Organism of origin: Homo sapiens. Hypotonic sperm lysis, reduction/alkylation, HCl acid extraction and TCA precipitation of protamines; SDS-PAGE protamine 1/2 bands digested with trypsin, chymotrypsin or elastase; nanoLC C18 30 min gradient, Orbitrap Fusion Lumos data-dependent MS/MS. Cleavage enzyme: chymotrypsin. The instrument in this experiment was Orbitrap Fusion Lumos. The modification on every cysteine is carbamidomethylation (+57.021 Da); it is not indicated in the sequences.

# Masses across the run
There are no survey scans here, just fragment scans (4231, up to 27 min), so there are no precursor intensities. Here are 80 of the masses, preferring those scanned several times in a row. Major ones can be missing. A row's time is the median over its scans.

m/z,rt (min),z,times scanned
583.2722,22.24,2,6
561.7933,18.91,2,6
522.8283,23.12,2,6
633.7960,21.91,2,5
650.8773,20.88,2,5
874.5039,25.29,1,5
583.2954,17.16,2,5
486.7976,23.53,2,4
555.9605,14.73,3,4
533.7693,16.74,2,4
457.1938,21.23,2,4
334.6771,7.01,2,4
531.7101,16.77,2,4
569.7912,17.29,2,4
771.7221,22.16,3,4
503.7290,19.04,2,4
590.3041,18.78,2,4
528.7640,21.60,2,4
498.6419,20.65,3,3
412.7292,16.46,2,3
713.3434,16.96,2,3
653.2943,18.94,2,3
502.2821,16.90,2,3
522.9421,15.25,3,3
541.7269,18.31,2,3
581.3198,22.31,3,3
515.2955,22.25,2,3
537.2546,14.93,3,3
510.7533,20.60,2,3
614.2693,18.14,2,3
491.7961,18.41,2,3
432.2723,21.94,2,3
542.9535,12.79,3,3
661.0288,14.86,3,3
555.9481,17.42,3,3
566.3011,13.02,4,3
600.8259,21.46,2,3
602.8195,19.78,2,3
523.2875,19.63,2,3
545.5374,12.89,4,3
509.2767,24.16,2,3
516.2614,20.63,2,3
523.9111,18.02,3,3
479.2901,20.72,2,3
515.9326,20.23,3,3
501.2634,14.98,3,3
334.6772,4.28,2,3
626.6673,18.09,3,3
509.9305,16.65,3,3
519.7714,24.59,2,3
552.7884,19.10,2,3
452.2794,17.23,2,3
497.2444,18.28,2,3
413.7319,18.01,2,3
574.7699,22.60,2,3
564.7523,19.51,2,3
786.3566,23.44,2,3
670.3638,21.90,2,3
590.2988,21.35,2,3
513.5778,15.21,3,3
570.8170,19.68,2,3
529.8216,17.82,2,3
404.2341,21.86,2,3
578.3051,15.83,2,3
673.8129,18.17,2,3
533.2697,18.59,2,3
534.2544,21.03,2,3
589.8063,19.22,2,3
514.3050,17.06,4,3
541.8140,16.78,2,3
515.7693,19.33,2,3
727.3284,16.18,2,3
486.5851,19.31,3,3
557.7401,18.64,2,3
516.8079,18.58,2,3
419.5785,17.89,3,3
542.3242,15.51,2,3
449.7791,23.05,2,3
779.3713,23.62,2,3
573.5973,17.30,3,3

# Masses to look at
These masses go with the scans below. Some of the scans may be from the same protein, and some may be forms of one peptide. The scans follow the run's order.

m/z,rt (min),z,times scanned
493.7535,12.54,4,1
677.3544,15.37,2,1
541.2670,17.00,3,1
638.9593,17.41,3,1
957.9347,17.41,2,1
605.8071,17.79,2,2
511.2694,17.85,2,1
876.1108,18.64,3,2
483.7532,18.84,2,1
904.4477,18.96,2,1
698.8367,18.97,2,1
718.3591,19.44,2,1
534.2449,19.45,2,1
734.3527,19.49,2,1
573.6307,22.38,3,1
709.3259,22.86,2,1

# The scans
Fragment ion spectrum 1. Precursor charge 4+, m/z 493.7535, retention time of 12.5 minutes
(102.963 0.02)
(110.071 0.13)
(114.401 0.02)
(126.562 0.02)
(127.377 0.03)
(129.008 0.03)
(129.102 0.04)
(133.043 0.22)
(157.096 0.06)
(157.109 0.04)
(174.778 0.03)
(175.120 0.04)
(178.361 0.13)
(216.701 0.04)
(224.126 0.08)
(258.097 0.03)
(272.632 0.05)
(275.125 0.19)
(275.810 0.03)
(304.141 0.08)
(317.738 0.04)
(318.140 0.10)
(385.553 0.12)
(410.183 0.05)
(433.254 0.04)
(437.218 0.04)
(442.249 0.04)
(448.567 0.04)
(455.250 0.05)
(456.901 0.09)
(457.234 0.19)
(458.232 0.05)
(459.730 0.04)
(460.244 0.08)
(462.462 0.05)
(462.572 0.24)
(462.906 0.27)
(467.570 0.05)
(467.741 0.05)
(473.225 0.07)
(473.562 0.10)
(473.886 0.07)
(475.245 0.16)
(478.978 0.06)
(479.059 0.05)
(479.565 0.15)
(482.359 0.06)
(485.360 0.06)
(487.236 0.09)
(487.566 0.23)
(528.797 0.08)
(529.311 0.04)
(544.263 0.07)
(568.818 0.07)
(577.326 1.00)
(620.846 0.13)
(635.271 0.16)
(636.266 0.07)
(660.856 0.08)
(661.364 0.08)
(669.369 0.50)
Peptide matches:
#1 HHSICPSPGNKERISPR [0.90]
Marked peaks:
(102.963 0.02) [?]
(110.071 0.13) [imm H]
(114.401 0.02) [?]
(126.562 0.02) [?]
(127.377 0.03) [?]
(129.008 0.03) [?]
(129.102 0.04) [?]
(133.043 0.22) [imm C(cam)]
(157.096 0.06) [?]
(157.109 0.04) [y(1)-18]
(174.778 0.03) [?]
(175.120 0.04) [y(1)]
(178.361 0.13) [?]
(216.701 0.04) [?]
(224.126 0.08) [?]
(258.097 0.03) [?]
(272.632 0.05) [?]
(275.125 0.19) [b(2)]
(275.810 0.03) [?]
(304.141 0.08) [?]
(317.738 0.04) [?]
(318.140 0.10) [b(5)^2]
(385.553 0.12) [?]
(410.183 0.05) [b(7)^2]
(433.254 0.04) [?]
(437.218 0.04) [?]
(442.249 0.04) [?]
(448.567 0.04) [?]
(455.250 0.05) [?]
(456.901 0.09) [?]
(457.234 0.19) [b(4)-18]
(458.232 0.05) [?]
(459.730 0.04) [?]
(460.244 0.08) [?]
(462.462 0.05) [?]
(462.572 0.24) [?]
(462.906 0.27) [?]
(467.570 0.05) [?]
(467.741 0.05) [?]
(473.225 0.07) [?]
(473.562 0.10) [?]
(473.886 0.07) [?]
(475.245 0.16) [b(4)]
(478.978 0.06) [?]
(479.059 0.05) [?]
(479.565 0.15) [?]
(482.359 0.06) [?]
(485.360 0.06) [?]
(487.236 0.09) [?]
(487.566 0.23) [?]
(528.797 0.08) [y(9)^2]
(529.311 0.04) [?]
(544.263 0.07) [?]
(568.818 0.07) [y(10)-17^2]
(577.326 1.00) [y(10)^2]
(620.846 0.13) [y(11)^2]
(635.271 0.16) [b(5)]
(636.266 0.07) [?]
(660.856 0.08) [y(12)-17^2]
(661.364 0.08) [y(12)-17^2+i]
(669.369 0.50) [y(12)^2]

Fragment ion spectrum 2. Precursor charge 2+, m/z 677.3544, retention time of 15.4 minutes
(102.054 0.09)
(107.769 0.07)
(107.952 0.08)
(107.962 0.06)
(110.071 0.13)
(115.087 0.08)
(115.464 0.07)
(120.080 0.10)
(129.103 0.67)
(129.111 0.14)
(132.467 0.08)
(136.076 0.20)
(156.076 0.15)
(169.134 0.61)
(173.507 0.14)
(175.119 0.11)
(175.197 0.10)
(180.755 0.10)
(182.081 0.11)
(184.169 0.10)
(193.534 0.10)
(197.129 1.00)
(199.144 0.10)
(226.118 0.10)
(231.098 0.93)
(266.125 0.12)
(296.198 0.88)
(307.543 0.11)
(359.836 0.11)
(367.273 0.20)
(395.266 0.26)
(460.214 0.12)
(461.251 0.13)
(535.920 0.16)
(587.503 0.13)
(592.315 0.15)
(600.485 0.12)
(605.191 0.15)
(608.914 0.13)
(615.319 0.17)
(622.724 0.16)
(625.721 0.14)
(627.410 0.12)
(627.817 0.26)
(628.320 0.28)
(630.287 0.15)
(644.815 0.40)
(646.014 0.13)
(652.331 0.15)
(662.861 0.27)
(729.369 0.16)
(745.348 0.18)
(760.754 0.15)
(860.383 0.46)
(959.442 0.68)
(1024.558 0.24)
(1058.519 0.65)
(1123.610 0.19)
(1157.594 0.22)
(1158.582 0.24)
Peptide matches:
#1 VPVVVDSKGQNPD [0.99]
Marked peaks:
(102.054 0.09) [?]
(107.769 0.07) [?]
(107.952 0.08) [?]
(107.962 0.06) [?]
(110.071 0.13) [?]
(115.087 0.08) [?]
(115.464 0.07) [?]
(120.080 0.10) [?]
(129.103 0.67) [?]
(129.111 0.14) [?]
(132.467 0.08) [?]
(136.076 0.20) [?]
(156.076 0.15) [?]
(169.134 0.61) [a(2)]
(173.507 0.14) [?]
(175.119 0.11) [?]
(175.197 0.10) [?]
(180.755 0.10) [?]
(182.081 0.11) [?]
(184.169 0.10) [?]
(193.534 0.10) [?]
(197.129 1.00) [b(2)]
(199.144 0.10) [int(VV)]
(226.118 0.10) [?]
(231.098 0.93) [y(2)]
(266.125 0.12) [?]
(296.198 0.88) [b(3)]
(307.543 0.11) [?]
(359.836 0.11) [?]
(367.273 0.20) [a(4)]
(395.266 0.26) [b(4)]
(460.214 0.12) [?]
(461.251 0.13) [?]
(535.920 0.16) [?]
(587.503 0.13) [?]
(592.315 0.15) [?]
(600.485 0.12) [?]
(605.191 0.15) [?]
(608.914 0.13) [?]
(615.319 0.17) [?]
(622.724 0.16) [?]
(625.721 0.14) [?]
(627.410 0.12) [?]
(627.817 0.26) [y(12)^2]
(628.320 0.28) [y(12)^2+i]
(630.287 0.15) [?]
(644.815 0.40) [?]
(646.014 0.13) [?]
(652.331 0.15) [?]
(662.861 0.27) [?]
(729.369 0.16) [?]
(745.348 0.18) [y(7)]
(760.754 0.15) [?]
(860.383 0.46) [y(8)]
(959.442 0.68) [y(9)]
(1024.558 0.24) [?]
(1058.519 0.65) [y(10)]
(1123.610 0.19) [b(11)]
(1157.594 0.22) [y(11)]
(1158.582 0.24) [?]

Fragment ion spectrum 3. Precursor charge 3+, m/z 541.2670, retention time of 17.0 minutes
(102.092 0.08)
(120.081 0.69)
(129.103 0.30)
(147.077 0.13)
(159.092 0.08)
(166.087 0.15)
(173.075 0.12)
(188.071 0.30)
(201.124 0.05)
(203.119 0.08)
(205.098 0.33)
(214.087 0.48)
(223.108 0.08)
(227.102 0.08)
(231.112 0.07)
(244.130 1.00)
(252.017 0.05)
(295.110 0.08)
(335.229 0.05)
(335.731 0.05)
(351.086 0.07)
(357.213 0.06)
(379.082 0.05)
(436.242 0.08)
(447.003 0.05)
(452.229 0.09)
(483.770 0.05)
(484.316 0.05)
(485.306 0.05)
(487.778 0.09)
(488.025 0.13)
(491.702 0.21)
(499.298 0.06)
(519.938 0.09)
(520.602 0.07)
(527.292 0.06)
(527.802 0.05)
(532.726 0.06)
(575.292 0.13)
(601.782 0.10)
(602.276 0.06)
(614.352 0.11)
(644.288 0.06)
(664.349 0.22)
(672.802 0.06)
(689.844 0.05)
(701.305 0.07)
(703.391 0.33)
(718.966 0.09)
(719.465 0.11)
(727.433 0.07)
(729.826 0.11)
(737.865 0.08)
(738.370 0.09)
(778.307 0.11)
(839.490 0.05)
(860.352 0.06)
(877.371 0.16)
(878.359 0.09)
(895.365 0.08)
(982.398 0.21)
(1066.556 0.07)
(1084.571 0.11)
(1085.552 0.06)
Peptide matches:
#1 FM(ox)GDKDGQLEKLPQ [0.99]
Marked peaks:
(102.092 0.08) [?]
(120.081 0.69) [imm F]
(129.103 0.30) [?]
(147.077 0.13) [y(1)]
(159.092 0.08) [?]
(166.087 0.15) [?]
(173.075 0.12) [?]
(188.071 0.30) [?]
(201.124 0.05) [?]
(203.119 0.08) [?]
(205.098 0.33) [?]
(214.087 0.48) [?]
(223.108 0.08) [?]
(227.102 0.08) [y(2)-17]
(231.112 0.07) [b(2)-64]
(244.130 1.00) [y(2)]
(252.017 0.05) [?]
(295.110 0.08) [b(2)]
(335.229 0.05) [?]
(335.731 0.05) [?]
(351.086 0.07) [?]
(357.213 0.06) [y(3)]
(379.082 0.05) [?]
(436.242 0.08) [?]
(447.003 0.05) [?]
(452.229 0.09) [?]
(483.770 0.05) [?]
(484.316 0.05) [int(LEKL)]
(485.306 0.05) [y(4)]
(487.778 0.09) [?]
(488.025 0.13) [?]
(491.702 0.21) [?]
(499.298 0.06) [?]
(519.938 0.09) [precursor-64^3]
(520.602 0.07) [?]
(527.292 0.06) [?]
(527.802 0.05) [?]
(532.726 0.06) [?]
(575.292 0.13) [?]
(601.782 0.10) [?]
(602.276 0.06) [?]
(614.352 0.11) [y(5)]
(644.288 0.06) [?]
(664.349 0.22) [y(12)^2]
(672.802 0.06) [?]
(689.844 0.05) [b(12)^2]
(701.305 0.07) [?]
(703.391 0.33) [?]
(718.966 0.09) [?]
(719.465 0.11) [?]
(727.433 0.07) [y(6)]
(729.826 0.11) [?]
(737.865 0.08) [y(13)^2]
(738.370 0.09) [b(13)^2]
(778.307 0.11) [?]
(839.490 0.05) [?]
(860.352 0.06) [?]
(877.371 0.16) [?]
(878.359 0.09) [?]
(895.365 0.08) [b(8)]
(982.398 0.21) [?]
(1066.556 0.07) [?]
(1084.571 0.11) [?]
(1085.552 0.06) [?]

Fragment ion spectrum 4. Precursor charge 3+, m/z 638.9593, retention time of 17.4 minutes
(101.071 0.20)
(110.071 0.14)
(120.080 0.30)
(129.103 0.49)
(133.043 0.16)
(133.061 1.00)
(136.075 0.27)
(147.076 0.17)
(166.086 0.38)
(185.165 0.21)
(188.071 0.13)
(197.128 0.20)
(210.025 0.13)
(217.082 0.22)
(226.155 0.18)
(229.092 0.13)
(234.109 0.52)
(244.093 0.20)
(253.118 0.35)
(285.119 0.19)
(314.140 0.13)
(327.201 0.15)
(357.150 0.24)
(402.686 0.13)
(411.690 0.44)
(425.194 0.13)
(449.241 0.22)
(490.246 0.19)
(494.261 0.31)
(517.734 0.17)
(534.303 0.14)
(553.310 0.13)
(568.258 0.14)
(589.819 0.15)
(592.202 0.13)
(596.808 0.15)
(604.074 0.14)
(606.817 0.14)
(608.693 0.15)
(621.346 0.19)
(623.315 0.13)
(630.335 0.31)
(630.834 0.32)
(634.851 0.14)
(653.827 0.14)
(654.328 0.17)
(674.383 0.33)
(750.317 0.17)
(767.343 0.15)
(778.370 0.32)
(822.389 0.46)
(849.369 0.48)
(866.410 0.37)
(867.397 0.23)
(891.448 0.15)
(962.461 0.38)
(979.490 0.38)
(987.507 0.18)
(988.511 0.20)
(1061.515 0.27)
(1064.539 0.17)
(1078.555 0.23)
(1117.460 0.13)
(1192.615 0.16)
Peptide matches:
#1 QDSLGHEVIVNNQCSTN [0.99]
Marked peaks:
(101.071 0.20) [a(1)]
(110.071 0.14) [imm H]
(120.080 0.30) [?]
(129.103 0.49) [?]
(133.043 0.16) [imm C(cam)]
(133.061 1.00) [y(1)]
(136.075 0.27) [?]
(147.076 0.17) [?]
(166.086 0.38) [?]
(185.165 0.21) [?]
(188.071 0.13) [?]
(197.128 0.20) [?]
(210.025 0.13) [?]
(217.082 0.22) [y(2)-17]
(226.155 0.18) [?]
(229.092 0.13) [?]
(234.109 0.52) [y(2)]
(244.093 0.20) [b(2)]
(253.118 0.35) [?]
(285.119 0.19) [?]
(314.140 0.13) [?]
(327.201 0.15) [?]
(357.150 0.24) [?]
(402.686 0.13) [?]
(411.690 0.44) [?]
(425.194 0.13) [b(8)-17^2]
(449.241 0.22) [?]
(490.246 0.19) [b(9)^2]
(494.261 0.31) [?]
(517.734 0.17) [?]
(534.303 0.14) [?]
(553.310 0.13) [?]
(568.258 0.14) [?]
(589.819 0.15) [?]
(592.202 0.13) [y(5)-17]
(596.808 0.15) [b(11)^2]
(604.074 0.14) [?]
(606.817 0.14) [?]
(608.693 0.15) [?]
(621.346 0.19) [?]
(623.315 0.13) [?]
(630.335 0.31) [?]
(630.834 0.32) [?]
(634.851 0.14) [?]
(653.827 0.14) [b(12)^2]
(654.328 0.17) [b(12)^2+i]
(674.383 0.33) [?]
(750.317 0.17) [b(7)-17]
(767.343 0.15) [b(7)]
(778.370 0.32) [?]
(822.389 0.46) [?]
(849.369 0.48) [b(8)-17]
(866.410 0.37) [b(8)]
(867.397 0.23) [?]
(891.448 0.15) [?]
(962.461 0.38) [b(9)-17]
(979.490 0.38) [b(9)]
(987.507 0.18) [?]
(988.511 0.20) [?]
(1061.515 0.27) [b(10)-17]
(1064.539 0.17) [?]
(1078.555 0.23) [b(10)]
(1117.460 0.13) [?]
(1192.615 0.16) [b(11)]

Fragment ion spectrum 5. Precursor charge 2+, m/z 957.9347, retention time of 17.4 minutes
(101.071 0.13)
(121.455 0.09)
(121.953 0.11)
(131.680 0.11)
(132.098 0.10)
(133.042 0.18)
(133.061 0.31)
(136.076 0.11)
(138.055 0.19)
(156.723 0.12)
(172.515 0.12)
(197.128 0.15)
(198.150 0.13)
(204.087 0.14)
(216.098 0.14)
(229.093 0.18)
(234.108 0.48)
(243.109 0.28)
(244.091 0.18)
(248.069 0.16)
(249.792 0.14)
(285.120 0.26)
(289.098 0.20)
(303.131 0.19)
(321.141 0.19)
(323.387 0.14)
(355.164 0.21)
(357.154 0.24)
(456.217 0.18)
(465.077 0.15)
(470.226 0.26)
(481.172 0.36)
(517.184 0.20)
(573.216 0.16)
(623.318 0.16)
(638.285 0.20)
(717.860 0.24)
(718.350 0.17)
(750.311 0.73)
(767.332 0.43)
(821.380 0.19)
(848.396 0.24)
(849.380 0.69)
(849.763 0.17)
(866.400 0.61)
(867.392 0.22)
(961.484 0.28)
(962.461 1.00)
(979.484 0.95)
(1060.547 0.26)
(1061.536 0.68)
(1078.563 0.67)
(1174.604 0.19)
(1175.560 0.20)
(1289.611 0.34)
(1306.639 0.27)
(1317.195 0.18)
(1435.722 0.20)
Same neutral mass as scan 4, at another charge and at about the same time. Recurring here: scan 4's b(2), b(7), b(8), b(9), b(10), y(1) and y(2).
Peptide matches:
#1 QDSLGHEVIVNNQCSTN [0.99]
Marked peaks:
(101.071 0.13) [a(1)]
(121.455 0.09) [?]
(121.953 0.11) [?]
(131.680 0.11) [?]
(132.098 0.10) [?]
(133.042 0.18) [imm C(cam)]
(133.061 0.31) [y(1)]
(136.076 0.11) [?]
(138.055 0.19) [?]
(156.723 0.12) [?]
(172.515 0.12) [?]
(197.128 0.15) [?]
(198.150 0.13) [?]
(204.087 0.14) [?]
(216.098 0.14) [a(2)]
(229.093 0.18) [int(NN)]
(234.108 0.48) [y(2)]
(243.109 0.28) [int(NQ)]
(244.091 0.18) [b(2)]
(248.069 0.16) [int(CS)]
(249.792 0.14) [?]
(285.120 0.26) [?]
(289.098 0.20) [int(QC)]
(303.131 0.19) [a(3)]
(321.141 0.19) [y(3)]
(323.387 0.14) [?]
(355.164 0.21) [?]
(357.154 0.24) [int(NNQ)]
(456.217 0.18) [int(VNNQ)]
(465.077 0.15) [?]
(470.226 0.26) [?]
(481.172 0.36) [y(4)]
(517.184 0.20) [int(NNQC)]
(573.216 0.16) [?]
(623.318 0.16) [?]
(638.285 0.20) [b(6)]
(717.860 0.24) [b(13)^2]
(718.350 0.17) [?]
(750.311 0.73) [b(7)-17]
(767.332 0.43) [b(7)]
(821.380 0.19) [?]
(848.396 0.24) [b(8)-18]
(849.380 0.69) [b(8)-17]
(849.763 0.17) [?]
(866.400 0.61) [b(8)]
(867.392 0.22) [?]
(961.484 0.28) [b(9)-18]
(962.461 1.00) [b(9)-17]
(979.484 0.95) [b(9)]
(1060.547 0.26) [b(10)-18]
(1061.536 0.68) [b(10)-17]
(1078.563 0.67) [b(10)]
(1174.604 0.19) [?]
(1175.560 0.20) [b(11)-17]
(1289.611 0.34) [b(12)-17]
(1306.639 0.27) [b(12)]
(1317.195 0.18) [?]
(1435.722 0.20) [?]

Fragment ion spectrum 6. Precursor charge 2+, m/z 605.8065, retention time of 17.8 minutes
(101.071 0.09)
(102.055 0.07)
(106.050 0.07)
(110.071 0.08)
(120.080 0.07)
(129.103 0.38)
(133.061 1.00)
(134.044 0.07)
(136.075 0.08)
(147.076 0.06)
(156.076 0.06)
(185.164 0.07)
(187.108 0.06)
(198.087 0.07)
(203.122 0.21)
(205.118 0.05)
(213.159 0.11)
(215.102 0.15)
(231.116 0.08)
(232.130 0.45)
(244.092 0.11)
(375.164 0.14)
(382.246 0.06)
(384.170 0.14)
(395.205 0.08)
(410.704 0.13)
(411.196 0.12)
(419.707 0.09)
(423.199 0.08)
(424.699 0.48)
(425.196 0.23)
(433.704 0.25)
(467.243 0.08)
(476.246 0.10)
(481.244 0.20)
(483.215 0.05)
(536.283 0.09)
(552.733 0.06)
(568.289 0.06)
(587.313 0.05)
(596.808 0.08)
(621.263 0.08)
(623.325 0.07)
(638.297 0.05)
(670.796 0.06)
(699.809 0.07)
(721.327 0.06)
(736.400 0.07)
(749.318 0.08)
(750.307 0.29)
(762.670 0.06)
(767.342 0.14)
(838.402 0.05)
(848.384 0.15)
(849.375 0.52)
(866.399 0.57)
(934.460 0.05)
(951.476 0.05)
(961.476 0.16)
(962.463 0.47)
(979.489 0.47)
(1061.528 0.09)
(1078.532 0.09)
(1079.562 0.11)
Compared with scan 5, this peptide measures about 704.26 Da lighter. Shared peaks include that scan's b(2), b(6), b(7), b(8), b(9) and y(1).
Peptide matches:
#1 QDSLGHEVIVN [0.99]
Marked peaks:
(101.071 0.09) [a(1)]
(102.055 0.07) [imm E]
(106.050 0.07) [?]
(110.071 0.08) [imm H]
(120.080 0.07) [?]
(129.103 0.38) [?]
(133.061 1.00) [y(1)]
(134.044 0.07) [?]
(136.075 0.08) [?]
(147.076 0.06) [?]
(156.076 0.06) [?]
(185.164 0.07) [int(VI-28)]
(187.108 0.06) [?]
(198.087 0.07) [?]
(203.122 0.21) [?]
(205.118 0.05) [?]
(213.159 0.11) [int(VI)]
(215.102 0.15) [y(2)-17]
(231.116 0.08) [?]
(232.130 0.45) [y(2)]
(244.092 0.11) [b(2)]
(375.164 0.14) [b(7)-18^2]
(382.246 0.06) [?]
(384.170 0.14) [b(7)^2]
(395.205 0.08) [int(SLGH)]
(410.704 0.13) [?]
(411.196 0.12) [?]
(419.707 0.09) [?]
(423.199 0.08) [int(GHEV)]
(424.699 0.48) [b(8)-18^2]
(425.196 0.23) [b(8)-17^2]
(433.704 0.25) [b(8)^2]
(467.243 0.08) [?]
(476.246 0.10) [?]
(481.244 0.20) [b(9)-18^2]
(483.215 0.05) [b(5)-18]
(536.283 0.09) [?]
(552.733 0.06) [?]
(568.289 0.06) [?]
(587.313 0.05) [?]
(596.808 0.08) [precursor-18^2]
(621.263 0.08) [b(6)-17]
(623.325 0.07) [?]
(638.297 0.05) [b(6)]
(670.796 0.06) [?]
(699.809 0.07) [?]
(721.327 0.06) [?]
(736.400 0.07) [?]
(749.318 0.08) [b(7)-18]
(750.307 0.29) [b(7)-17]
(762.670 0.06) [?]
(767.342 0.14) [b(7)]
(838.402 0.05) [a(8)]
(848.384 0.15) [b(8)-18]
(849.375 0.52) [b(8)-17]
(866.399 0.57) [b(8)]
(934.460 0.05) [?]
(951.476 0.05) [?]
(961.476 0.16) [b(9)-18]
(962.463 0.47) [b(9)-17]
(979.489 0.47) [b(9)]
(1061.528 0.09) [b(10)-17]
(1078.532 0.09) [?]
(1079.562 0.11) [?]

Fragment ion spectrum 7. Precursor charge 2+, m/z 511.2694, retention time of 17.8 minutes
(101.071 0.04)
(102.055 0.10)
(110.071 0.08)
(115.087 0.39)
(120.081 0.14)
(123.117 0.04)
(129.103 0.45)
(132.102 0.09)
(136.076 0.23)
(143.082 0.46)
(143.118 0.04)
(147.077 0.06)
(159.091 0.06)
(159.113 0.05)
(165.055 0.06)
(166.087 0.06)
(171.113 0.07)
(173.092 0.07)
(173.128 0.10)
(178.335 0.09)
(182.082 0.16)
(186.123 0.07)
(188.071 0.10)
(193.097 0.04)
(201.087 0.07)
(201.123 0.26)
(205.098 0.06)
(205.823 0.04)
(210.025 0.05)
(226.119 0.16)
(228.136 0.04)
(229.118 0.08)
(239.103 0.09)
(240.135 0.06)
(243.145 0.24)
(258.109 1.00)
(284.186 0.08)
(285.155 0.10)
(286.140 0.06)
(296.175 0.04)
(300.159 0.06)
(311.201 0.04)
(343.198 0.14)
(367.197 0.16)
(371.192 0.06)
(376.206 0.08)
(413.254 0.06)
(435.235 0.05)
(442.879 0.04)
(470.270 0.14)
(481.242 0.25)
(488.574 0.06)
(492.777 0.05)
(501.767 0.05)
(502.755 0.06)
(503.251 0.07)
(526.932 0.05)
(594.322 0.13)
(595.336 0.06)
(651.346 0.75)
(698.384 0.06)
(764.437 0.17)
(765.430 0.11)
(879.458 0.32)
Peptide matches:
#1 AADLGLNKGY [0.99]
Marked peaks:
(101.071 0.04) [?]
(102.055 0.10) [?]
(110.071 0.08) [?]
(115.087 0.39) [a(2)]
(120.081 0.14) [?]
(123.117 0.04) [?]
(129.103 0.45) [?]
(132.102 0.09) [?]
(136.076 0.23) [imm Y]
(143.082 0.46) [b(2)]
(143.118 0.04) [int(LG-28)]
(147.077 0.06) [?]
(159.091 0.06) [?]
(159.113 0.05) [?]
(165.055 0.06) [?]
(166.087 0.06) [?]
(171.113 0.07) [int(LG)]
(173.092 0.07) [?]
(173.128 0.10) [?]
(178.335 0.09) [?]
(182.082 0.16) [y(1)]
(186.123 0.07) [int(KG)]
(188.071 0.10) [?]
(193.097 0.04) [?]
(201.087 0.07) [?]
(201.123 0.26) [int(DL-28)]
(205.098 0.06) [?]
(205.823 0.04) [?]
(210.025 0.05) [?]
(226.119 0.16) [?]
(228.136 0.04) [int(LN)]
(229.118 0.08) [int(DL)]
(239.103 0.09) [y(2)]
(240.135 0.06) [?]
(243.145 0.24) [int(NK)]
(258.109 1.00) [b(3)]
(284.186 0.08) [?]
(285.155 0.10) [int(GLN)]
(286.140 0.06) [int(DLG)]
(296.175 0.04) [?]
(300.159 0.06) [?]
(311.201 0.04) [?]
(343.198 0.14) [a(4)]
(367.197 0.16) [y(3)]
(371.192 0.06) [b(4)]
(376.206 0.08) [?]
(413.254 0.06) [int(GLNK)]
(435.235 0.05) [?]
(442.879 0.04) [?]
(470.270 0.14) [?]
(481.242 0.25) [y(4)]
(488.574 0.06) [?]
(492.777 0.05) [?]
(501.767 0.05) [?]
(502.755 0.06) [precursor-17^2]
(503.251 0.07) [?]
(526.932 0.05) [?]
(594.322 0.13) [y(5)]
(595.336 0.06) [?]
(651.346 0.75) [y(6)]
(698.384 0.06) [?]
(764.437 0.17) [y(7)]
(765.430 0.11) [b(8)-18]
(879.458 0.32) [y(8)]

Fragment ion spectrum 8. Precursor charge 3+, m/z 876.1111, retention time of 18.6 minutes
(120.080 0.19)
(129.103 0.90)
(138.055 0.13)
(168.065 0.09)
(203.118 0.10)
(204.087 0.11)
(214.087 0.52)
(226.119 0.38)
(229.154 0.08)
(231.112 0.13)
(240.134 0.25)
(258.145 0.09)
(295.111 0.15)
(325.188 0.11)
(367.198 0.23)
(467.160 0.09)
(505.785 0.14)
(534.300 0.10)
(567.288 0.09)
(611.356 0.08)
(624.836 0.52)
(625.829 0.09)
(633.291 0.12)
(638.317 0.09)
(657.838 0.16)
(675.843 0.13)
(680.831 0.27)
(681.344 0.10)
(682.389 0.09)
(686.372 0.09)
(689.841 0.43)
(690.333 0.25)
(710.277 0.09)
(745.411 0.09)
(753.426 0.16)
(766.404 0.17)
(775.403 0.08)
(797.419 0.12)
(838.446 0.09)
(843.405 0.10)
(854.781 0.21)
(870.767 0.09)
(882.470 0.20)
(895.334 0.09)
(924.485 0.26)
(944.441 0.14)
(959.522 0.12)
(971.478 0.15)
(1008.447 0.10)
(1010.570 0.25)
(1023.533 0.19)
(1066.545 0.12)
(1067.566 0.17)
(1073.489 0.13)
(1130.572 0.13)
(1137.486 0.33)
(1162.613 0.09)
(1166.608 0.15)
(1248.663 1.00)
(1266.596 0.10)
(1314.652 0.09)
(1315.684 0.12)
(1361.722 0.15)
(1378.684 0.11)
Compared with scan 3, the neutral mass is about 1004.53 Da heavier. Recurring here: scan 3's b(2) and b(12)^2. Shifted by that mass, divided by the ion's charge: scan 3's y(2) to 1248.663 (y(12) here), y(3) to 1361.722 (y(13) here), y(12)^2 to 1166.608 (y(22)^2 here).
Peptide matches:
#1 FM(ox)GDKDGQLEKLPQVSAKAAEKGY [0.99]
Marked peaks:
(120.080 0.19) [imm F]
(129.103 0.90) [?]
(138.055 0.13) [?]
(168.065 0.09) [?]
(203.118 0.10) [?]
(204.087 0.11) [?]
(214.087 0.52) [?]
(226.119 0.38) [int(PQ)]
(229.154 0.08) [?]
(231.112 0.13) [b(2)-64]
(240.134 0.25) [int(EK-18)]
(258.145 0.09) [int(EK)]
(295.111 0.15) [b(2)]
(325.188 0.11) [int(PQV)]
(367.198 0.23) [y(3)]
(467.160 0.09) [b(4)]
(505.785 0.14) [?]
(534.300 0.10) [?]
(567.288 0.09) [y(5)]
(611.356 0.08) [int(PQVSAK)]
(624.836 0.52) [y(12)^2]
(625.829 0.09) [?]
(633.291 0.12) [b(11)^2]
(638.317 0.09) [y(6)]
(657.838 0.16) [?]
(675.843 0.13) [?]
(680.831 0.27) [b(12)-18^2]
(681.344 0.10) [?]
(682.389 0.09) [?]
(686.372 0.09) [?]
(689.841 0.43) [b(12)^2]
(690.333 0.25) [?]
(710.277 0.09) [b(6)]
(745.411 0.09) [y(14)^2]
(753.426 0.16) [?]
(766.404 0.17) [y(7)]
(775.403 0.08) [?]
(797.419 0.12) [?]
(838.446 0.09) [?]
(843.405 0.10) [b(15)-17^2]
(854.781 0.21) [precursor-64^3]
(870.767 0.09) [?]
(882.470 0.20) [?]
(895.334 0.09) [?]
(924.485 0.26) [y(9)]
(944.441 0.14) [?]
(959.522 0.12) [?]
(971.478 0.15) [?]
(1008.447 0.10) [b(9)]
(1010.570 0.25) [?]
(1023.533 0.19) [y(10)]
(1066.545 0.12) [?]
(1067.566 0.17) [?]
(1073.489 0.13) [b(10)-64]
(1130.572 0.13) [b(21)^2]
(1137.486 0.33) [b(10)]
(1162.613 0.09) [?]
(1166.608 0.15) [y(22)^2]
(1248.663 1.00) [y(12)]
(1266.596 0.10) [?]
(1314.652 0.09) [?]
(1315.684 0.12) [?]
(1361.722 0.15) [y(13)]
(1378.684 0.11) [b(12)]

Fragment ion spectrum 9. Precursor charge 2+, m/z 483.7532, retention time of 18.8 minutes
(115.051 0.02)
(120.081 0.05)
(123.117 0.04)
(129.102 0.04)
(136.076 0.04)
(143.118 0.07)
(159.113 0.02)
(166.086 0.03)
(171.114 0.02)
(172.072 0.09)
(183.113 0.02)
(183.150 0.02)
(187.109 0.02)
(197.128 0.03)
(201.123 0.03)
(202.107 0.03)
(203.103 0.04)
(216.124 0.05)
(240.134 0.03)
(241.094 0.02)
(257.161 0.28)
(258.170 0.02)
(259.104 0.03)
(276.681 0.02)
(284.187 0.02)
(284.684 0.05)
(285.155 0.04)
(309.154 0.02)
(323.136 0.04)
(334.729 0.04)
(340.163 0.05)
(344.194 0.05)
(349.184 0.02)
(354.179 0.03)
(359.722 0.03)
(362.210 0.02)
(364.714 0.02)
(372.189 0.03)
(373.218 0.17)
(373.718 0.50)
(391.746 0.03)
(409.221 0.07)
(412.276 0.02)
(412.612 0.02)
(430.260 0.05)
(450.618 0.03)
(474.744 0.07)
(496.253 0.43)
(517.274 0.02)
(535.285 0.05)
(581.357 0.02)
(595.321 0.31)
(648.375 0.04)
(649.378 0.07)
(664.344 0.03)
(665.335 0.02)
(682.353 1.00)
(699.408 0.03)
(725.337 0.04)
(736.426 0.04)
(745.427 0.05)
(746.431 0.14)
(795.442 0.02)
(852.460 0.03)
Peptide matches:
#1 GGGLSVSSRF [0.99]
Marked peaks:
(115.051 0.02) [b(2)]
(120.081 0.05) [imm F]
(123.117 0.04) [?]
(129.102 0.04) [?]
(136.076 0.04) [?]
(143.118 0.07) [int(GL-28)]
(159.113 0.02) [int(SV-28)]
(166.086 0.03) [y(1)]
(171.114 0.02) [int(GL)]
(172.072 0.09) [b(3)]
(183.113 0.02) [int(LS-18)]
(183.150 0.02) [?]
(187.109 0.02) [int(SV)]
(197.128 0.03) [?]
(201.123 0.03) [int(LS)]
(202.107 0.03) [?]
(203.103 0.04) [?]
(216.124 0.05) [?]
(240.134 0.03) [?]
(241.094 0.02) [?]
(257.161 0.28) [a(4)]
(258.170 0.02) [?]
(259.104 0.03) [?]
(276.681 0.02) [?]
(284.187 0.02) [?]
(284.684 0.05) [?]
(285.155 0.04) [b(4)]
(309.154 0.02) [?]
(323.136 0.04) [?]
(334.729 0.04) [?]
(340.163 0.05) [?]
(344.194 0.05) [a(5)]
(349.184 0.02) [?]
(354.179 0.03) [b(5)-18]
(359.722 0.03) [?]
(362.210 0.02) [?]
(364.714 0.02) [?]
(372.189 0.03) [b(5)]
(373.218 0.17) [?]
(373.718 0.50) [?]
(391.746 0.03) [?]
(409.221 0.07) [y(3)]
(412.276 0.02) [?]
(412.612 0.02) [?]
(430.260 0.05) [?]
(450.618 0.03) [?]
(474.744 0.07) [?]
(496.253 0.43) [y(4)]
(517.274 0.02) [?]
(535.285 0.05) [?]
(581.357 0.02) [?]
(595.321 0.31) [y(5)]
(648.375 0.04) [?]
(649.378 0.07) [?]
(664.344 0.03) [y(6)-18]
(665.335 0.02) [?]
(682.353 1.00) [y(6)]
(699.408 0.03) [?]
(725.337 0.04) [?]
(736.426 0.04) [?]
(745.427 0.05) [?]
(746.431 0.14) [?]
(795.442 0.02) [y(7)]
(852.460 0.03) [y(8)]

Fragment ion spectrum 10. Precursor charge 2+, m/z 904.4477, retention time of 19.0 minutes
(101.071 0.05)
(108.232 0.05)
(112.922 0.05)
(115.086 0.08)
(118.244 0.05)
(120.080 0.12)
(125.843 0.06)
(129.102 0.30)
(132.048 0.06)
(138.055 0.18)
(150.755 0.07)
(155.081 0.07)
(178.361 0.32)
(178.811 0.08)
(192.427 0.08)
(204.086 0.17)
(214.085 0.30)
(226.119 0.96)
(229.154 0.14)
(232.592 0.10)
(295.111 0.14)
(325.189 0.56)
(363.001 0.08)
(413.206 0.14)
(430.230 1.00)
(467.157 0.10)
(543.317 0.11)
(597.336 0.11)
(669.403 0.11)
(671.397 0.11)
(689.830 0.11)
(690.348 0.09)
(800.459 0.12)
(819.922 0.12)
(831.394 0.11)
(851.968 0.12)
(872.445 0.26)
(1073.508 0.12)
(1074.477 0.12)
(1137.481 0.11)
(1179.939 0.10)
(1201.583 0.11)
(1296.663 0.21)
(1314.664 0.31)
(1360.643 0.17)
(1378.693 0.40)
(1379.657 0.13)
Against scan 3, this peptide measures about 186.10 Da heavier. The peaks in common include that scan's b(2) and b(12)^2. Moved by the same mass: that scan's y(2) to 430.230 (y(4) here), y(3) to 543.317 (y(5) here), y(4) to 671.397 (y(6) here), y(5) to 800.459 (y(7) here).
Peptide matches:
#1 FM(ox)GDKDGQLEKLPQVS [0.90]
Marked peaks:
(101.071 0.05) [imm Q]
(108.232 0.05) [?]
(112.922 0.05) [?]
(115.086 0.08) [?]
(118.244 0.05) [?]
(120.080 0.12) [imm F]
(125.843 0.06) [?]
(129.102 0.30) [?]
(132.048 0.06) [?]
(138.055 0.18) [?]
(150.755 0.07) [?]
(155.081 0.07) [?]
(178.361 0.32) [?]
(178.811 0.08) [?]
(192.427 0.08) [?]
(204.086 0.17) [?]
(214.085 0.30) [?]
(226.119 0.96) [?]
(229.154 0.14) [?]
(232.592 0.10) [?]
(295.111 0.14) [b(2)]
(325.189 0.56) [int(PQV)]
(363.001 0.08) [?]
(413.206 0.14) [y(4)-17]
(430.230 1.00) [y(4)]
(467.157 0.10) [b(4)]
(543.317 0.11) [y(5)]
(597.336 0.11) [?]
(669.403 0.11) [?]
(671.397 0.11) [y(6)]
(689.830 0.11) [b(12)^2]
(690.348 0.09) [?]
(800.459 0.12) [y(7)]
(819.922 0.12) [?]
(831.394 0.11) [?]
(851.968 0.12) [?]
(872.445 0.26) [precursor-64^2]
(1073.508 0.12) [?]
(1074.477 0.12) [?]
(1137.481 0.11) [b(10)]
(1179.939 0.10) [?]
(1201.583 0.11) [b(11)-64]
(1296.663 0.21) [?]
(1314.664 0.31) [b(12)-64]
(1360.643 0.17) [b(12)-18]
(1378.693 0.40) [b(12)]
(1379.657 0.13) [?]

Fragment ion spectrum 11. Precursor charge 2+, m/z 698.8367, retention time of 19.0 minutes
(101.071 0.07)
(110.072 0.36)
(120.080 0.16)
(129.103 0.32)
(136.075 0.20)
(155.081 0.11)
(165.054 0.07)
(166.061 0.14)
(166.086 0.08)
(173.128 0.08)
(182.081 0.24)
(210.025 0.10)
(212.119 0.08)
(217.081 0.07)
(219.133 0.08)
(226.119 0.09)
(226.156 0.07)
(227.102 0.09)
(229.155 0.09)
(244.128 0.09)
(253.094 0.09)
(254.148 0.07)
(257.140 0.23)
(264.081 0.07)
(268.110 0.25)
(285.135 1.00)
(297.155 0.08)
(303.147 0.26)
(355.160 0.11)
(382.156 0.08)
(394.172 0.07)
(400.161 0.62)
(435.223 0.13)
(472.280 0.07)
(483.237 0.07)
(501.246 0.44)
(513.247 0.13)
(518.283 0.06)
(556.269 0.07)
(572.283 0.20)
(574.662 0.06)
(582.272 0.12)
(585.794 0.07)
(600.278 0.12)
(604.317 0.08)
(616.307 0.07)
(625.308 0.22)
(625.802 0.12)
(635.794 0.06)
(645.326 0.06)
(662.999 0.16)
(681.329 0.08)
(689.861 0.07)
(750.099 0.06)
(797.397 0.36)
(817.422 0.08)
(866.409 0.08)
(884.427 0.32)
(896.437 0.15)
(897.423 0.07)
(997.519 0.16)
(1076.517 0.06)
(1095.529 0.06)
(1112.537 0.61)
Peptide matches:
#1 FHDISPQAPTHF [0.99]
Marked peaks:
(101.071 0.07) [imm Q]
(110.072 0.36) [imm H]
(120.080 0.16) [imm F]
(129.103 0.32) [?]
(136.075 0.20) [?]
(155.081 0.11) [?]
(165.054 0.07) [?]
(166.061 0.14) [?]
(166.086 0.08) [y(1)]
(173.128 0.08) [?]
(182.081 0.24) [?]
(210.025 0.10) [?]
(212.119 0.08) [?]
(217.081 0.07) [?]
(219.133 0.08) [?]
(226.119 0.09) [int(PQ)]
(226.156 0.07) [?]
(227.102 0.09) [?]
(229.155 0.09) [?]
(244.128 0.09) [?]
(253.094 0.09) [int(HD)]
(254.148 0.07) [?]
(257.140 0.23) [a(2)]
(264.081 0.07) [?]
(268.110 0.25) [?]
(285.135 1.00) [b(2)]
(297.155 0.08) [int(PQA)]
(303.147 0.26) [y(2)]
(355.160 0.11) [?]
(382.156 0.08) [b(3)-18]
(394.172 0.07) [?]
(400.161 0.62) [b(3)]
(435.223 0.13) [?]
(472.280 0.07) [?]
(483.237 0.07) [y(4)-18]
(501.246 0.44) [y(4)]
(513.247 0.13) [b(4)]
(518.283 0.06) [?]
(556.269 0.07) [?]
(572.283 0.20) [y(5)]
(574.662 0.06) [?]
(582.272 0.12) [b(5)-18]
(585.794 0.07) [?]
(600.278 0.12) [b(5)]
(604.317 0.08) [?]
(616.307 0.07) [?]
(625.308 0.22) [y(11)^2]
(625.802 0.12) [?]
(635.794 0.06) [?]
(645.326 0.06) [?]
(662.999 0.16) [?]
(681.329 0.08) [?]
(689.861 0.07) [?]
(750.099 0.06) [?]
(797.397 0.36) [y(7)]
(817.422 0.08) [?]
(866.409 0.08) [y(8)-18]
(884.427 0.32) [y(8)]
(896.437 0.15) [b(8)]
(897.423 0.07) [?]
(997.519 0.16) [y(9)]
(1076.517 0.06) [b(10)-18]
(1095.529 0.06) [?]
(1112.537 0.61) [y(10)]

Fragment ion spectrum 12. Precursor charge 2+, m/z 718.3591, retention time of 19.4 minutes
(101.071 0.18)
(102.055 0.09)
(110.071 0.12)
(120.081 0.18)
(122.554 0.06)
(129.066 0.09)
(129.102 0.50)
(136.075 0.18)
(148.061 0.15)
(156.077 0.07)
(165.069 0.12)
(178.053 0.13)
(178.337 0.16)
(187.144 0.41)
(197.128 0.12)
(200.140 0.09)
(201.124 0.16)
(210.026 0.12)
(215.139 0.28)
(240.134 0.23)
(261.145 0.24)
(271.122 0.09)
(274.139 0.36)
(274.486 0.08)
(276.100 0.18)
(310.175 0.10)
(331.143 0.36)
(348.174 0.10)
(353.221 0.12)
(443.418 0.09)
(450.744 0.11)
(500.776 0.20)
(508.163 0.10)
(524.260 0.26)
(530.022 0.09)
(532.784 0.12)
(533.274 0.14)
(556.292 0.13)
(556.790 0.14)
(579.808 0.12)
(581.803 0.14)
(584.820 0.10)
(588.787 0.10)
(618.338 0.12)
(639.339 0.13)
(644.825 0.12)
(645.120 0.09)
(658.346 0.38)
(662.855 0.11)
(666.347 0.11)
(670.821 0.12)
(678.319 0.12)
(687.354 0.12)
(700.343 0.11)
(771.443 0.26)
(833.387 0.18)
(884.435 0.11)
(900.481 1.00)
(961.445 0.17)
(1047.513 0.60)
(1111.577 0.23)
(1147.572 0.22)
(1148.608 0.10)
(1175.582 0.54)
Peptide matches:
#1 TLARTDLEM(ox)QIE [0.99]
Marked peaks:
(101.071 0.18) [imm Q]
(102.055 0.09) [imm E]
(110.071 0.12) [?]
(120.081 0.18) [?]
(122.554 0.06) [?]
(129.066 0.09) [?]
(129.102 0.50) [?]
(136.075 0.18) [?]
(148.061 0.15) [y(1)]
(156.077 0.07) [?]
(165.069 0.12) [?]
(178.053 0.13) [?]
(178.337 0.16) [?]
(187.144 0.41) [a(2)]
(197.128 0.12) [b(2)-18]
(200.140 0.09) [?]
(201.124 0.16) [?]
(210.026 0.12) [?]
(215.139 0.28) [b(2)]
(240.134 0.23) [?]
(261.145 0.24) [y(2)]
(271.122 0.09) [?]
(274.139 0.36) [?]
(274.486 0.08) [?]
(276.100 0.18) [?]
(310.175 0.10) [?]
(331.143 0.36) [?]
(348.174 0.10) [?]
(353.221 0.12) [?]
(443.418 0.09) [?]
(450.744 0.11) [b(8)^2]
(500.776 0.20) [?]
(508.163 0.10) [?]
(524.260 0.26) [b(9)^2]
(530.022 0.09) [?]
(532.784 0.12) [?]
(533.274 0.14) [?]
(556.292 0.13) [?]
(556.790 0.14) [?]
(579.808 0.12) [?]
(581.803 0.14) [?]
(584.820 0.10) [?]
(588.787 0.10) [?]
(618.338 0.12) [?]
(639.339 0.13) [?]
(644.825 0.12) [b(11)^2]
(645.120 0.09) [?]
(658.346 0.38) [b(6)]
(662.855 0.11) [?]
(666.347 0.11) [?]
(670.821 0.12) [?]
(678.319 0.12) [?]
(687.354 0.12) [?]
(700.343 0.11) [?]
(771.443 0.26) [b(7)]
(833.387 0.18) [?]
(884.435 0.11) [?]
(900.481 1.00) [b(8)]
(961.445 0.17) [?]
(1047.513 0.60) [b(9)]
(1111.577 0.23) [b(10)-64]
(1147.572 0.22) [a(10)]
(1148.608 0.10) [?]
(1175.582 0.54) [b(10)]

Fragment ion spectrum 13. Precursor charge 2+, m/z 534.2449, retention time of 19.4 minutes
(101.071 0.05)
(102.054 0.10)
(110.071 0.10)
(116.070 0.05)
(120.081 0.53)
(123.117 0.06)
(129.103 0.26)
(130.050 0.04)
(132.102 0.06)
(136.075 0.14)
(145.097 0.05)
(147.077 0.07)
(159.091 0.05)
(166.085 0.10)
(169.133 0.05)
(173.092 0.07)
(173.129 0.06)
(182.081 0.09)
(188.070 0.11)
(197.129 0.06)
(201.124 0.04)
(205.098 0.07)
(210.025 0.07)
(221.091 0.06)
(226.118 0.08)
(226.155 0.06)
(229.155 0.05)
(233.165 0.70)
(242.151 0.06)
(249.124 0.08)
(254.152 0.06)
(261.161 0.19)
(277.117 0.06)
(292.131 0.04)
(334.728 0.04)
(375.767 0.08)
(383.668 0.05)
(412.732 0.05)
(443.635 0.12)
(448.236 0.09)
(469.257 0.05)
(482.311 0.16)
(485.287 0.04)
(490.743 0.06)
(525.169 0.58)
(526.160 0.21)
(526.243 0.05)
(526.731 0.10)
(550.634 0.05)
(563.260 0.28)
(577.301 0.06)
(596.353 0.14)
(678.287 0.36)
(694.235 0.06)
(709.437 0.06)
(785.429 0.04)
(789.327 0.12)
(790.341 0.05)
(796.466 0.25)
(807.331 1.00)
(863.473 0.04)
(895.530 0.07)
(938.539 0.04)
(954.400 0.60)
Peptide matches:
#1 IFEDDRCL [0.99]
Marked peaks:
(101.071 0.05) [?]
(102.054 0.10) [imm E]
(110.071 0.10) [?]
(116.070 0.05) [?]
(120.081 0.53) [imm F]
(123.117 0.06) [?]
(129.103 0.26) [?]
(130.050 0.04) [?]
(132.102 0.06) [y(1)]
(136.075 0.14) [?]
(145.097 0.05) [?]
(147.077 0.07) [?]
(159.091 0.05) [?]
(166.085 0.10) [?]
(169.133 0.05) [?]
(173.092 0.07) [?]
(173.129 0.06) [?]
(182.081 0.09) [?]
(188.070 0.11) [?]
(197.129 0.06) [?]
(201.124 0.04) [?]
(205.098 0.07) [?]
(210.025 0.07) [?]
(221.091 0.06) [?]
(226.118 0.08) [?]
(226.155 0.06) [?]
(229.155 0.05) [?]
(233.165 0.70) [a(2)]
(242.151 0.06) [?]
(249.124 0.08) [int(FE-28)]
(254.152 0.06) [?]
(261.161 0.19) [b(2)]
(277.117 0.06) [int(FE)]
(292.131 0.04) [y(2)]
(334.728 0.04) [?]
(375.767 0.08) [?]
(383.668 0.05) [?]
(412.732 0.05) [?]
(443.635 0.12) [?]
(448.236 0.09) [y(3)]
(469.257 0.05) [?]
(482.311 0.16) [?]
(485.287 0.04) [?]
(490.743 0.06) [?]
(525.169 0.58) [?]
(526.160 0.21) [?]
(526.243 0.05) [?]
(526.731 0.10) [?]
(550.634 0.05) [?]
(563.260 0.28) [y(4)]
(577.301 0.06) [?]
(596.353 0.14) [?]
(678.287 0.36) [y(5)]
(694.235 0.06) [?]
(709.437 0.06) [?]
(785.429 0.04) [?]
(789.327 0.12) [y(6)-18]
(790.341 0.05) [?]
(796.466 0.25) [?]
(807.331 1.00) [y(6)]
(863.473 0.04) [?]
(895.530 0.07) [?]
(938.539 0.04) [?]
(954.400 0.60) [y(7)]

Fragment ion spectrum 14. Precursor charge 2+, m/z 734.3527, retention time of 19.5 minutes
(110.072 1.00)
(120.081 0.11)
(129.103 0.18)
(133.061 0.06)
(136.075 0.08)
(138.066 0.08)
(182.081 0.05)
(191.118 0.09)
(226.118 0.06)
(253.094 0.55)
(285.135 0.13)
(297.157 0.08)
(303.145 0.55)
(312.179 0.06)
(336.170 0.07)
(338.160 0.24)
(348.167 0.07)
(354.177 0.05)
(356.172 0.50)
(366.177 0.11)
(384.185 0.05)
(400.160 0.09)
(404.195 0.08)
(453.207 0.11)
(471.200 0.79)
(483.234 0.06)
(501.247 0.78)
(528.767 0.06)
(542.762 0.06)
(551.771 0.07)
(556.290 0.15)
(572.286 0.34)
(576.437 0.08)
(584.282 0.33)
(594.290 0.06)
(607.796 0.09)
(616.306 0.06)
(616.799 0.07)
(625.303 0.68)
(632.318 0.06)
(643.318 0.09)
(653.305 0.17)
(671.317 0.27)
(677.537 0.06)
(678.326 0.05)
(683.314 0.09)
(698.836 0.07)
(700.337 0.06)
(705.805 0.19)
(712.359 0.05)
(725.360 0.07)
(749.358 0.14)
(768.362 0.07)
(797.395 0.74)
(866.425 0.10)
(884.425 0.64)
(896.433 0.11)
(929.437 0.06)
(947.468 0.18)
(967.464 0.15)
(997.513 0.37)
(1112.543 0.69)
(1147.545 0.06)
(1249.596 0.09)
Compared with scan 11, the neutral mass is about 71.03 Da heavier. Shared peaks include that scan's y(2), y(4), y(5), y(7), y(8), y(9), y(10) and y(11)^2. Shifted by that mass: that scan's b(2) to 356.172 (b(3) here), b(3) to 471.200 (b(4) here), b(4) to 584.282 (b(5) here), b(5) to 671.317 (b(6) here), b(8) to 967.464 (b(9) here).
Peptide matches:
#1 AFHDISPQAPTHF [0.99]
Marked peaks:
(110.072 1.00) [imm H]
(120.081 0.11) [imm F]
(129.103 0.18) [?]
(133.061 0.06) [?]
(136.075 0.08) [?]
(138.066 0.08) [?]
(182.081 0.05) [?]
(191.118 0.09) [a(2)]
(226.118 0.06) [int(PQ)]
(253.094 0.55) [int(HD)]
(285.135 0.13) [y(2)-18]
(297.157 0.08) [int(PQA)]
(303.145 0.55) [y(2)]
(312.179 0.06) [?]
(336.170 0.07) [int(PTH)]
(338.160 0.24) [b(3)-18]
(348.167 0.07) [?]
(354.177 0.05) [?]
(356.172 0.50) [b(3)]
(366.177 0.11) [int(HDI)]
(384.185 0.05) [int(SPQA)]
(400.160 0.09) [int(FHD)]
(404.195 0.08) [y(3)]
(453.207 0.11) [int(HDIS)]
(471.200 0.79) [b(4)]
(483.234 0.06) [y(4)-18]
(501.247 0.78) [y(4)]
(528.767 0.06) [?]
(542.762 0.06) [?]
(551.771 0.07) [?]
(556.290 0.15) [a(5)]
(572.286 0.34) [y(5)]
(576.437 0.08) [?]
(584.282 0.33) [b(5)]
(594.290 0.06) [?]
(607.796 0.09) [?]
(616.306 0.06) [?]
(616.799 0.07) [?]
(625.303 0.68) [y(11)^2]
(632.318 0.06) [int(PQAPTH)]
(643.318 0.09) [a(6)]
(653.305 0.17) [b(6)-18]
(671.317 0.27) [b(6)]
(677.537 0.06) [?]
(678.326 0.05) [?]
(683.314 0.09) [y(6)-17]
(698.836 0.07) [y(12)^2]
(700.337 0.06) [y(6)]
(705.805 0.19) [?]
(712.359 0.05) [?]
(725.360 0.07) [?]
(749.358 0.14) [?]
(768.362 0.07) [b(7)]
(797.395 0.74) [y(7)]
(866.425 0.10) [y(8)-18]
(884.425 0.64) [y(8)]
(896.433 0.11) [b(8)]
(929.437 0.06) [?]
(947.468 0.18) [?]
(967.464 0.15) [b(9)]
(997.513 0.37) [y(9)]
(1112.543 0.69) [y(10)]
(1147.545 0.06) [b(11)-18]
(1249.596 0.09) [y(11)]

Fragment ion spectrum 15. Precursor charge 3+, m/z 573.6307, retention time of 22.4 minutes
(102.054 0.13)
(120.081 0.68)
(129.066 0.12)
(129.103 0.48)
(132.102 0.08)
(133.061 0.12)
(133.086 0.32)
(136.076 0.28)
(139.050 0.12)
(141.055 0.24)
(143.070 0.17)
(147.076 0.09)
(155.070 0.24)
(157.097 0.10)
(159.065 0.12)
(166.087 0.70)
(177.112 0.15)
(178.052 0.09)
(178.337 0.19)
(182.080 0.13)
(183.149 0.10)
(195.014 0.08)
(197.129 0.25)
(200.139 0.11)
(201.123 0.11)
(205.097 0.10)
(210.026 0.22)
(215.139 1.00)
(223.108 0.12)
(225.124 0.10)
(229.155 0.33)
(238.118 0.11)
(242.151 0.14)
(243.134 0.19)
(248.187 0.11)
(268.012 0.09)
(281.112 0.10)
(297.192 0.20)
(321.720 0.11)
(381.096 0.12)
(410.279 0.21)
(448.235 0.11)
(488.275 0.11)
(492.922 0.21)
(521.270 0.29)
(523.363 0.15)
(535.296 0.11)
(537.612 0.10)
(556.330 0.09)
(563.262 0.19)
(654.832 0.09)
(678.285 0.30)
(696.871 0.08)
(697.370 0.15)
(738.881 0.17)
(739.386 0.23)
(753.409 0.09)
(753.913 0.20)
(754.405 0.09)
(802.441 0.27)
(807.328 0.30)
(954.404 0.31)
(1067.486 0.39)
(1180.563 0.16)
Relative to scan 13, this peptide measures about 651.40 Da heavier. Recurring here: scan 13's y(1), y(3), y(4), y(5), y(6) and y(7).
Peptide matches:
#1 EIPAKIIFEDDRCL [0.99]
Marked peaks:
(102.054 0.13) [a(1)]
(120.081 0.68) [imm F]
(129.066 0.12) [?]
(129.103 0.48) [?]
(132.102 0.08) [y(1)]
(133.061 0.12) [?]
(133.086 0.32) [?]
(136.076 0.28) [?]
(139.050 0.12) [?]
(141.055 0.24) [?]
(143.070 0.17) [?]
(147.076 0.09) [?]
(155.070 0.24) [?]
(157.097 0.10) [?]
(159.065 0.12) [?]
(166.087 0.70) [?]
(177.112 0.15) [?]
(178.052 0.09) [?]
(178.337 0.19) [?]
(182.080 0.13) [?]
(183.149 0.10) [?]
(195.014 0.08) [?]
(197.129 0.25) [?]
(200.139 0.11) [?]
(201.123 0.11) [?]
(205.097 0.10) [?]
(210.026 0.22) [?]
(215.139 1.00) [a(2)]
(223.108 0.12) [?]
(225.124 0.10) [b(2)-18]
(229.155 0.33) [?]
(238.118 0.11) [?]
(242.151 0.14) [?]
(243.134 0.19) [b(2)]
(248.187 0.11) [?]
(268.012 0.09) [?]
(281.112 0.10) [?]
(297.192 0.20) [int(PAK)]
(321.720 0.11) [?]
(381.096 0.12) [?]
(410.279 0.21) [int(IPAK)]
(448.235 0.11) [y(3)]
(488.275 0.11) [?]
(492.922 0.21) [y(12)^3]
(521.270 0.29) [?]
(523.363 0.15) [int(PAKII)]
(535.296 0.11) [?]
(537.612 0.10) [?]
(556.330 0.09) [?]
(563.262 0.19) [y(4)]
(654.832 0.09) [y(10)^2]
(678.285 0.30) [y(5)]
(696.871 0.08) [?]
(697.370 0.15) [?]
(738.881 0.17) [y(12)^2]
(739.386 0.23) [y(12)^2+i]
(753.409 0.09) [?]
(753.913 0.20) [?]
(754.405 0.09) [?]
(802.441 0.27) [?]
(807.328 0.30) [y(6)]
(954.404 0.31) [y(7)]
(1067.486 0.39) [y(8)]
(1180.563 0.16) [y(9)]

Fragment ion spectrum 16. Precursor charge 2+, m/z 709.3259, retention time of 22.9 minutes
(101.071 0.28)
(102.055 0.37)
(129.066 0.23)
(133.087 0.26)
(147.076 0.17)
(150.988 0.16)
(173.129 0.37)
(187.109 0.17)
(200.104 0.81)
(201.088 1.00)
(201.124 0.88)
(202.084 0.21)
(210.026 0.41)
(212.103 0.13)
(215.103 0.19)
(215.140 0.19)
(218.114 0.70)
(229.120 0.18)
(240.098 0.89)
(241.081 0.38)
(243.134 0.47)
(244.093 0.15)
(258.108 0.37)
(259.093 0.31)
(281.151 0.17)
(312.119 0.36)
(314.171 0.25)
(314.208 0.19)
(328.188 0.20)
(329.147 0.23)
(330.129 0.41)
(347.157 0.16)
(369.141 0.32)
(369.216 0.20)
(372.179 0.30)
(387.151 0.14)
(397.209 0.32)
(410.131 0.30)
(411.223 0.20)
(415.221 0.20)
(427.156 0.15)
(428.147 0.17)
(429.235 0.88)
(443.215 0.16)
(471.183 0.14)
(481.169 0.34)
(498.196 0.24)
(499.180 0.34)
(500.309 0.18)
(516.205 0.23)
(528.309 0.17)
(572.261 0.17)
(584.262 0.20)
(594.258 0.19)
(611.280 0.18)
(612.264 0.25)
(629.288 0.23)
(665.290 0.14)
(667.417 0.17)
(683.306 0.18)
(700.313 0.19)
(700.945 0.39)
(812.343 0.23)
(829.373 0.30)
Peptide matches:
#1 SNDGAALAELEEQA [0.99]
Marked peaks:
(101.071 0.28) [imm Q]
(102.055 0.37) [imm E]
(129.066 0.23) [?]
(133.087 0.26) [?]
(147.076 0.17) [?]
(150.988 0.16) [?]
(173.129 0.37) [?]
(187.109 0.17) [?]
(200.104 0.81) [y(2)-18]
(201.088 1.00) [y(2)-17]
(201.124 0.88) [?]
(202.084 0.21) [b(2)]
(210.026 0.41) [?]
(212.103 0.13) [?]
(215.103 0.19) [?]
(215.140 0.19) [?]
(218.114 0.70) [y(2)]
(229.120 0.18) [?]
(240.098 0.89) [?]
(241.081 0.38) [?]
(243.134 0.47) [?]
(244.093 0.15) [int(DGA)]
(258.108 0.37) [?]
(259.093 0.31) [?]
(281.151 0.17) [?]
(312.119 0.36) [?]
(314.171 0.25) [int(LAE)]
(314.208 0.19) [?]
(328.188 0.20) [?]
(329.147 0.23) [y(3)-18]
(330.129 0.41) [y(3)-17]
(347.157 0.16) [y(3)]
(369.141 0.32) [int(EEQ-18)]
(369.216 0.20) [?]
(372.179 0.30) [int(ELE)]
(387.151 0.14) [int(EEQ)]
(397.209 0.32) [?]
(410.131 0.30) [?]
(411.223 0.20) [?]
(415.221 0.20) [?]
(427.156 0.15) [b(5)-18]
(428.147 0.17) [b(5)-17]
(429.235 0.88) [?]
(443.215 0.16) [int(AELE)]
(471.183 0.14) [?]
(481.169 0.34) [?]
(498.196 0.24) [b(6)-18]
(499.180 0.34) [b(6)-17]
(500.309 0.18) [?]
(516.205 0.23) [b(6)]
(528.309 0.17) [?]
(572.261 0.17) [y(5)-17]
(584.262 0.20) [?]
(594.258 0.19) [?]
(611.280 0.18) [b(7)-18]
(612.264 0.25) [b(7)-17]
(629.288 0.23) [b(7)]
(665.290 0.14) [?]
(667.417 0.17) [?]
(683.306 0.18) [b(8)-17]
(700.313 0.19) [?]
(700.945 0.39) [?]
(812.343 0.23) [b(9)-17]
(829.373 0.30) [b(9)]

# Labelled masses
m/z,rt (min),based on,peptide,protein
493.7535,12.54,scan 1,HHSICPSPGNKERISPR,AKAP4
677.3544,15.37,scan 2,VPVVVDSKGQNPD,CIMIP3
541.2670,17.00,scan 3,FM(ox)GDKDGQLEKLPQ,AKAP4
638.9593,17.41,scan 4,QDSLGHEVIVNNQCSTN,AKAP4
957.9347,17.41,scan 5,QDSLGHEVIVNNQCSTN,AKAP4
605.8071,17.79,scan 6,QDSLGHEVIVN,AKAP4
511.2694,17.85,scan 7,AADLGLNKGY,HINT1
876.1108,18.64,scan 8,FM(ox)GDKDGQLEKLPQVSAKAAEKGY,AKAP4
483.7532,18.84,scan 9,GGGLSVSSRF,"KRT16 (or a close relative), a contaminant"
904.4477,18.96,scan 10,FM(ox)GDKDGQLEKLPQVS,AKAP4
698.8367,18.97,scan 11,FHDISPQAPTHF,HINT1
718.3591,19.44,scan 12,TLARTDLEM(ox)QIE,"KRT16 (or a close relative), a contaminant"
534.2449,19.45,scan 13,IFEDDRCL,HINT1
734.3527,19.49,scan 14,AFHDISPQAPTHF,HINT1
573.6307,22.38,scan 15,EIPAKIIFEDDRCL,HINT1
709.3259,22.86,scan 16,SNDGAALAELEEQA,AKAP4

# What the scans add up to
- Scans 1, 3, 4, 5, 6, 8, 10 and 16: 7 peptides of A-kinase anchor protein 4 (AKAP4, Q5JQC9). These scans cover residues 248-264, 715-728, 752-768 and 793-816 of its 854 residues.
- Scans 7, 11, 13, 14 and 15: 5 peptides of Adenosine 5'-monophosphoramidase HINT1 (HINT1, P49773). These scans cover residues 26-52 and 85-94 of its 126 residues.
- Scans 9 and 12: 2 peptides of Keratin, type I cytoskeletal 16 (KRT16, P08779), a common contaminant. These scans cover residues 47-56 and 231-242 of its 473 residues. 1 of the peptides could also come from a close relative.